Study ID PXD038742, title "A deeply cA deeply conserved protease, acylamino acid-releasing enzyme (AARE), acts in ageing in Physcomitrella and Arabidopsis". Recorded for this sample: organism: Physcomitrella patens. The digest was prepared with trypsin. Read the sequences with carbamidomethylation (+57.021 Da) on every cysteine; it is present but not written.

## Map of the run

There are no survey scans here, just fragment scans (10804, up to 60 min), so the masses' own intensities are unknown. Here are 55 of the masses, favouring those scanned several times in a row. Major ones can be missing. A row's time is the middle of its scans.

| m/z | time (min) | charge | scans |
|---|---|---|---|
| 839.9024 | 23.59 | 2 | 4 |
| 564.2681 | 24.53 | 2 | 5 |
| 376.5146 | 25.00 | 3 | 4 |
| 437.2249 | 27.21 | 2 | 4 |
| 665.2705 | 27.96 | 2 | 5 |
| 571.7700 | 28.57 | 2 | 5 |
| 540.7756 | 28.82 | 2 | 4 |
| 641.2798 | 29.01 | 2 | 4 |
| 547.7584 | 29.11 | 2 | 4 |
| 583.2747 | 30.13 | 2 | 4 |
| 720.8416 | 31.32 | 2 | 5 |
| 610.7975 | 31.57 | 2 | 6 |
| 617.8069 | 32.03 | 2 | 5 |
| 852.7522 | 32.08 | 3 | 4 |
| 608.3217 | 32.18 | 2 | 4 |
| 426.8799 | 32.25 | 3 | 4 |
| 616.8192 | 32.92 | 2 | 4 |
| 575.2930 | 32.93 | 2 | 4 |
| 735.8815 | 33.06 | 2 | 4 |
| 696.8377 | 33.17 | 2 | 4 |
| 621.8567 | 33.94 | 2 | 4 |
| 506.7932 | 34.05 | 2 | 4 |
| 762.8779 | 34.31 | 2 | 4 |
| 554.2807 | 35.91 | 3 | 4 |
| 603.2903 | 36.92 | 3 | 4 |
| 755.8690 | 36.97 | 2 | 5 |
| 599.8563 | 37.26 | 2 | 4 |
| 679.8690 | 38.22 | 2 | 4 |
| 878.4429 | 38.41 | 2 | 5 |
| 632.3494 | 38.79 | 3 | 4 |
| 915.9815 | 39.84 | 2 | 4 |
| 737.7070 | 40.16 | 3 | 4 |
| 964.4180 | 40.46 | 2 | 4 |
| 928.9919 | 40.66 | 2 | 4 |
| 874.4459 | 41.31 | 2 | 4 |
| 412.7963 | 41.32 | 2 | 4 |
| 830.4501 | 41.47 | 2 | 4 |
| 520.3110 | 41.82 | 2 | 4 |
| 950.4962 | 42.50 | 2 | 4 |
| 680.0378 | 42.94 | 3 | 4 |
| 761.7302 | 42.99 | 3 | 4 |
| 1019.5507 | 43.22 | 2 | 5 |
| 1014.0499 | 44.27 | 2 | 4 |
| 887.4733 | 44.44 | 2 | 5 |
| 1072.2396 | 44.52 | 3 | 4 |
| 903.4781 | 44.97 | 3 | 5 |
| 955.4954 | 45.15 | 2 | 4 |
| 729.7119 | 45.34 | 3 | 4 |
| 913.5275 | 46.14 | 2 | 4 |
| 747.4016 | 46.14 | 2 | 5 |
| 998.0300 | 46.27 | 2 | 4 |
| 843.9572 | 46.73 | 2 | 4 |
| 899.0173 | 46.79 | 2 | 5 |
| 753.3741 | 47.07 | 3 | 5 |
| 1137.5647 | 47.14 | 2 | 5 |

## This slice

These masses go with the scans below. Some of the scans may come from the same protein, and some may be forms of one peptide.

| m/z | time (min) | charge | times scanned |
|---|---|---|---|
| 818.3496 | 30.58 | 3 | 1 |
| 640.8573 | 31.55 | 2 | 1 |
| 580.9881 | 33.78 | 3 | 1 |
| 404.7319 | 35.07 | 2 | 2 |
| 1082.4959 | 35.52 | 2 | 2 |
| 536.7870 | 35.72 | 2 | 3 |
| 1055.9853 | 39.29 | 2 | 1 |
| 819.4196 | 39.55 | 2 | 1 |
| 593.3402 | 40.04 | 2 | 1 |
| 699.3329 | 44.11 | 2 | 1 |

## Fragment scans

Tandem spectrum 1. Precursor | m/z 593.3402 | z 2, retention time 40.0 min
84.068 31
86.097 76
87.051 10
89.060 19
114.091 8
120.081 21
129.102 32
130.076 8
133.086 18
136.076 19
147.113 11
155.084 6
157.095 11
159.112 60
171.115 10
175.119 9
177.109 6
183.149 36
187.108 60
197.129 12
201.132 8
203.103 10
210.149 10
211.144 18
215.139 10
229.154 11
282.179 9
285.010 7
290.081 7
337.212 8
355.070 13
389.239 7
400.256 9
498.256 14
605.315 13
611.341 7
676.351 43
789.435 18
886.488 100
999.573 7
Peak identities: 886.488 y8, 86.097 immonium L/I, 187.108 b2, 159.112 a2, 676.351 y6, 183.149 int LP-CO, 129.102 y1-H2O, 789.435 y7, 211.144 int LP, 498.256 int PIATD, 605.315 y5, 147.113 y1, 282.179 b3-H2O, 389.239 y3, 611.341 int PIATDL, 999.573 y9
Best hit: SVLPIATDLEK (prob. 99%)
Source protein: Rhodanese domain-containing protein (LOC112279044, A0A2K1L285, Physcomitrium patens)

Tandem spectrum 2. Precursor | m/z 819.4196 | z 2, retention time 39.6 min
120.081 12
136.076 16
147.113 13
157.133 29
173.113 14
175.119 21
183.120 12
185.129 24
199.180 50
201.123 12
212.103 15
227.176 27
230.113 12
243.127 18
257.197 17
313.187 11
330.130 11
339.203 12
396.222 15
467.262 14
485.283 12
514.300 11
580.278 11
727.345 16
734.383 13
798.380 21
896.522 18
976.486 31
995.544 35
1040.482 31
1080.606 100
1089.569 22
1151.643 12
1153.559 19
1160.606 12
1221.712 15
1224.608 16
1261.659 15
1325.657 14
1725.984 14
Peak identities: 976.486 y9-CH4SO, 1040.482 y9, 157.133 a2, 185.129 b2, 1089.569 y10-CH4SO, 798.380 y7, 1153.559 y10, 1224.608 y11, 727.345 y6, 396.222 b4-H2O, 1261.659 y12-CH4SO, 467.262 b5-H2O, 1325.657 y12, 734.383 y7-CH4SO, 147.113 y1, 1160.606 y11-CH4SO, 120.081 immonium F, 313.187 b3, 580.278 y5
Best hit: ALQTAINQAFNM(+15.99)ATK (prob. 99%)
Source protein: Pectate lyase superfamily protein domain-containing protein (LOC112286379, A0A2K1K3Y9, Physcomitrium patens)
Probable second peptide in the scan: LLEEAPSPALTPELR [z=2] - 175.119 y1, 227.176 b2, 514.300 y4, 896.522 y8, 1080.606 y10, 1151.643 y11

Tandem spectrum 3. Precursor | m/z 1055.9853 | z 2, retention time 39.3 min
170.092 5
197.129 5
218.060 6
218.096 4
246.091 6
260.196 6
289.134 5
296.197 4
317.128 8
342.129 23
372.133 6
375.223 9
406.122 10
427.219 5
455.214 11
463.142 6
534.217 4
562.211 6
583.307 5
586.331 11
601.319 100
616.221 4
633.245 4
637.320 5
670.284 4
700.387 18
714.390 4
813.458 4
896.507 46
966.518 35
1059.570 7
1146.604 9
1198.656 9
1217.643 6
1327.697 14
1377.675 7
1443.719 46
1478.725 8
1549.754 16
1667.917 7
Peak identities: 601.319 y5, 896.507 y8, 342.129 int PED, 700.387 y6, 1549.754 y14, 455.214 int PEDL, 406.122 b3, 375.223 y3, 1146.604 y10, 1478.725 y13, 317.128 int CGV, 1377.675 y12, 1059.570 y9, 246.091 b2, 218.060 int CG, 1217.643 y11, 562.211 b5, 260.196 y2, 463.142 b4, 583.307 y5-H2O, 637.320 int PVVPED, 197.129 int PV, 616.221 b6-NH3, 534.217 a5, 633.245 b6, 218.096 a2, 296.197 int PVV
Best hit: NMCGVATCASYPVVPEDLK (prob. 99%)
Source protein: Cysteine protease (LOC112286849, A0A2K1K255, Physcomitrium patens)

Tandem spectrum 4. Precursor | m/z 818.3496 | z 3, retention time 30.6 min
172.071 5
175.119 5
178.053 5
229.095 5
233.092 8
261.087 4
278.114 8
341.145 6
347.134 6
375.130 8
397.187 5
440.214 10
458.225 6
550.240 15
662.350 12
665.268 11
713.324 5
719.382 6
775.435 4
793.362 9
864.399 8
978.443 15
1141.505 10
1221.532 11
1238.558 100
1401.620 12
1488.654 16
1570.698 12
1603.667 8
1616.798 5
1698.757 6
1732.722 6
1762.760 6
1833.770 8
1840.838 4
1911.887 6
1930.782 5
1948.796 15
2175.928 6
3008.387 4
Peak identities: 1238.558 y10, 1488.654 y12, 550.240 y4, 978.443 y8, 1948.796 y16, 1401.620 y11, 1221.532 y10-NH3, 665.268 y5, 1141.505 y9, 793.362 y6, 278.114 b2, 375.130 b4-NH3, 864.399 y7, 1833.770 y15, 1603.667 y13, 2175.928 y19, 1732.722 y14, 1930.782 y16-H2O, 229.095 int NGG, 397.187 y6++, 172.071 int NG, 175.119 y1, 261.087 b2-NH3
Best hit: YNGGIDTEDSYPYNAKDSQCR (prob. 99%)
Source protein: Cysteine protease (LOC112286849, A0A2K1K255, Physcomitrium patens)

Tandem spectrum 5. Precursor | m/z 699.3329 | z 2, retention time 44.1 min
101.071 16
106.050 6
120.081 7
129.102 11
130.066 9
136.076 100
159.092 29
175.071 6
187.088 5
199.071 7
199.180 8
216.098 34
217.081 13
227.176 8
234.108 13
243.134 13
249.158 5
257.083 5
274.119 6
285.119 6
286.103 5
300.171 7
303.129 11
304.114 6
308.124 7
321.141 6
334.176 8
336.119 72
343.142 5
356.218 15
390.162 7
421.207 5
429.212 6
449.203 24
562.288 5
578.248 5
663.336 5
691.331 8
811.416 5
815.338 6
Peak identities: 136.076 immonium Y, 336.119 b3, 216.098 y2-H2O, 159.092 immonium W, 449.203 b4, 101.071 immonium Q, 356.218 int LIE, 234.108 y2, 217.081 y2-NH3, 243.134 int IE, 303.129 y3-H2O, 691.331 b6, 227.176 int LI, 199.180 int LI-CO, 334.176 int GYL, 308.124 a3, 390.162 y4-H2O, 300.171 int LW, 321.141 y3, 304.114 y3-NH3, 175.071 int SS, 106.050 y1, 429.212 int ELW, 274.119 int WS, 562.288 b5, 421.207 a4, 663.336 a6
Best hit: DGYLIELWSSQS (prob. 99%)
Source protein: Pectate lyase superfamily protein domain-containing protein (LOC112286379, A0A2K1K3Y9, Physcomitrium patens)

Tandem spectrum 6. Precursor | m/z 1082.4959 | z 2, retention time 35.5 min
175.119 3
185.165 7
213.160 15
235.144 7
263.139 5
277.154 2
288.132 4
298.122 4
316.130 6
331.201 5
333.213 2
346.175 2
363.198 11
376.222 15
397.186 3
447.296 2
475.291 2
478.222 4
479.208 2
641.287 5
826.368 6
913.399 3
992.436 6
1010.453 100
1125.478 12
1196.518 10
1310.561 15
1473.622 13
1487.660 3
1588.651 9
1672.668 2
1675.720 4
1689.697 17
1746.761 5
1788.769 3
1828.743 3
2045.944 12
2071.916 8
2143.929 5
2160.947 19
Peak identities: 1010.453 y9, 1689.697 y15, 213.160 b2, 1310.561 y12, 376.222 b3, 1473.622 y13, 1125.478 y10, 363.198 y3, 1196.518 y11, 1588.651 y14, 235.144 int YV-CO, 185.165 a2, 992.436 y9-H2O, 826.368 y7, 641.287 y5, 263.139 int YV, 478.222 y4, 913.399 y8, 1788.769 y16, 175.119 y1, 277.154 int LY, 447.296 a4, 1672.668 y15-NH3, 346.175 y3-NH3, 475.291 b4
Best hit: VLYVTDYNADPSGQYDSTR (prob. 99%)
Source protein: Pectate lyase superfamily protein domain-containing protein (LOC112286379, A0A2K1K3Y9, Physcomitrium patens)

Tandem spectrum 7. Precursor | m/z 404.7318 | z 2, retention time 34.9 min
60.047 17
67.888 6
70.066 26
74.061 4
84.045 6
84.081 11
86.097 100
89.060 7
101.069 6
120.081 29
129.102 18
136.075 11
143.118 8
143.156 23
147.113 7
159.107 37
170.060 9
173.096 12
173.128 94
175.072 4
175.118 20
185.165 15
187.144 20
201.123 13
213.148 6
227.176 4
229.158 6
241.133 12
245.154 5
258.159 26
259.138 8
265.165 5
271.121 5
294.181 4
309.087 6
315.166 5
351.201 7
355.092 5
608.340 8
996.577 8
Peak identities: 86.097 immonium L/I, 173.128 a2, 120.081 immonium F, 129.102 y1-H2O, 201.123 b2, 84.081 immonium K-NH3, 608.340 y6, 351.201 y3, 147.113 y1, 315.166 int SGLG, 294.181 y2
Best hit: SLSGLGFK (prob. 98%)
Source protein: Rhodanese domain-containing protein (LOC112279044, A0A2K1L285, Physcomitrium patens)

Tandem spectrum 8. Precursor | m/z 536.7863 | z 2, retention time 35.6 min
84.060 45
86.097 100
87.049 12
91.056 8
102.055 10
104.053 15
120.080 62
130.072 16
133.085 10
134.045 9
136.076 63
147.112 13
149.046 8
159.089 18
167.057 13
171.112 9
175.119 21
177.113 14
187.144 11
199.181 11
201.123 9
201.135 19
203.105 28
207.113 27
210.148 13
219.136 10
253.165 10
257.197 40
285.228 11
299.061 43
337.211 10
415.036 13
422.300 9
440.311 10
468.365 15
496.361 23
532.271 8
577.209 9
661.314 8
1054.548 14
Peak identities: 86.097 immonium L/I, 496.361 b4, 468.365 a4, 253.165 b2-NH3, 134.045 y1, 577.209 y6
Best hit: LRLLPGSSDD (prob. 60%)
Source protein: Rhodanese domain-containing protein (LOC112279044, A0A2K1L285, Physcomitrium patens), if the peptide is right

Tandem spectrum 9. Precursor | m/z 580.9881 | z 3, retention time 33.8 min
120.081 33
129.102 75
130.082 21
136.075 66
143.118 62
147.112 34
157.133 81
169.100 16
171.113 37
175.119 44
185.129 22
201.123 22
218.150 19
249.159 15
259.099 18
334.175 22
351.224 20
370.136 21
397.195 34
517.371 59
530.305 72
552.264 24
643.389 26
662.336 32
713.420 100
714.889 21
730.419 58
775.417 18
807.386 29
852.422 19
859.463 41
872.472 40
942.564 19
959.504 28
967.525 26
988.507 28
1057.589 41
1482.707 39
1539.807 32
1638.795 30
Peak identities: 713.420 y7, 157.133 a2, 129.102 y1-H2O, 1057.589 y10, 147.112 y1, 1539.807 y15-NH3, 185.129 b2, 201.123 y2-NH3, 714.889 y14++, 942.564 y9, 218.150 y2
Best hit: ALQSNGIDTKPALDVAK (prob. 90%)
Source protein: Rhodanese domain-containing protein (LOC112279044, A0A2K1L285, Physcomitrium patens)
Probable second peptide in the scan: GLEESLGAVQR [z=2] - 171.113 b2, 175.119 y1, 530.305 y5, 643.389 y6, 730.419 y7, 859.463 y8, 988.507 y9

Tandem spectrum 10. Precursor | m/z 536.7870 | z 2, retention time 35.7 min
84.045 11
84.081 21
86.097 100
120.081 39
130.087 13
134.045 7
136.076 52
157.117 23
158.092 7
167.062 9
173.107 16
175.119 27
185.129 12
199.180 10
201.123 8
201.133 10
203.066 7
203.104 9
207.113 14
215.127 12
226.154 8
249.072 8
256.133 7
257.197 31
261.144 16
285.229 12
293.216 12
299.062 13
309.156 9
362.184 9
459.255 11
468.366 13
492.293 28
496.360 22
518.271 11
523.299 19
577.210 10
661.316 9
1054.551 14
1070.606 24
Peak identities: 86.097 immonium L/I, 496.360 b4, 468.366 a4, 577.210 y6, 249.072 y2, 134.045 y1
Best hit: LRLLPGSSDD (prob. 90%)
Source protein: Rhodanese domain-containing protein (LOC112279044, A0A2K1L285, Physcomitrium patens)

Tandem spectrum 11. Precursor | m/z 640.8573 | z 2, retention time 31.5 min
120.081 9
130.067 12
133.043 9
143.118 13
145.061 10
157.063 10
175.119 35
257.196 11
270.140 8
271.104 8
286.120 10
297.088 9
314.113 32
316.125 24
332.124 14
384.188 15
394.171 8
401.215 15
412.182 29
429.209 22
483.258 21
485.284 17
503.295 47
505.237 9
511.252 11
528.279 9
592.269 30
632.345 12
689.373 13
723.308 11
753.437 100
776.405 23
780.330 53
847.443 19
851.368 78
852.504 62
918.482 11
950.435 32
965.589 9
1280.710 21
Peak identities: 753.437 y7, 852.504 y8, 503.295 y5, 175.119 y1, 412.182 b5-NH3, 316.125 b4, 429.209 b5, 1280.710 precursor, 485.284 y5-H2O, 401.215 a5, 632.345 precursor-NH3++, 511.252 b6-NH3, 145.061 b2, 965.589 y9, 528.279 b6
Best hit: SGGNLVIHGGTLR (prob. 99%)
Source protein: Pectate lyase superfamily protein domain-containing protein (LOC112286379, A0A2K1K3Y9, Physcomitrium patens)

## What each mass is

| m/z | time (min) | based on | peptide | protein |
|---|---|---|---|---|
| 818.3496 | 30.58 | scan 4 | YNGGIDTEDSYPYNAKDSQCR | Cysteine protease (A0A2K1K255) |
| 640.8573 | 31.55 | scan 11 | SGGNLVIHGGTLR | Pectate lyase superfamily protein domain-containing protein (A0A2K1K3Y9) |
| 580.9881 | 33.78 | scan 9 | ALQSNGIDTKPALDVAK | Rhodanese domain-containing protein (A0A2K1L285) |
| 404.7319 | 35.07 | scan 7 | SLSGLGFK | Rhodanese domain-containing protein (A0A2K1L285) |
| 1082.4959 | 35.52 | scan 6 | VLYVTDYNADPSGQYDSTR | Pectate lyase superfamily protein domain-containing protein (A0A2K1K3Y9) |
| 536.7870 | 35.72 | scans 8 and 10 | LRLLPGSSDD | Rhodanese domain-containing protein (A0A2K1L285) |
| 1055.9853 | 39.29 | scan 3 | NMCGVATCASYPVVPEDLK | Cysteine protease (A0A2K1K255) |
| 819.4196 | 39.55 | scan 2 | ALQTAINQAFNM(+15.99)ATK | Pectate lyase superfamily protein domain-containing protein (A0A2K1K3Y9) |
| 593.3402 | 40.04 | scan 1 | SVLPIATDLEK | Rhodanese domain-containing protein (A0A2K1L285) |
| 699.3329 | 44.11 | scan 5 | DGYLIELWSSQS | Pectate lyase superfamily protein domain-containing protein (A0A2K1K3Y9) |

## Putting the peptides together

- Scans 1, 7, 9 and 10: 4 peptides of Rhodanese domain-containing protein (LOC112279044, A0A2K1L285, Physcomitrium patens). These scans cover residues 142-152, 157-173, 344-351 and 410-419 of its 419 residues. Scan 8 may belong here too.
- Scans 2, 5, 6 and 11: 4 peptides of Pectate lyase superfamily protein domain-containing protein (LOC112286379, A0A2K1K3Y9, Physcomitrium patens). These scans cover residues 91-124, 158-170 and 178-189 of its 544 residues.
- Scans 3 and 4: 2 peptides of Cysteine protease (LOC112286849, A0A2K1K255, Physcomitrium patens). These scans cover residues 223-243 and 349-367 of its 370 residues.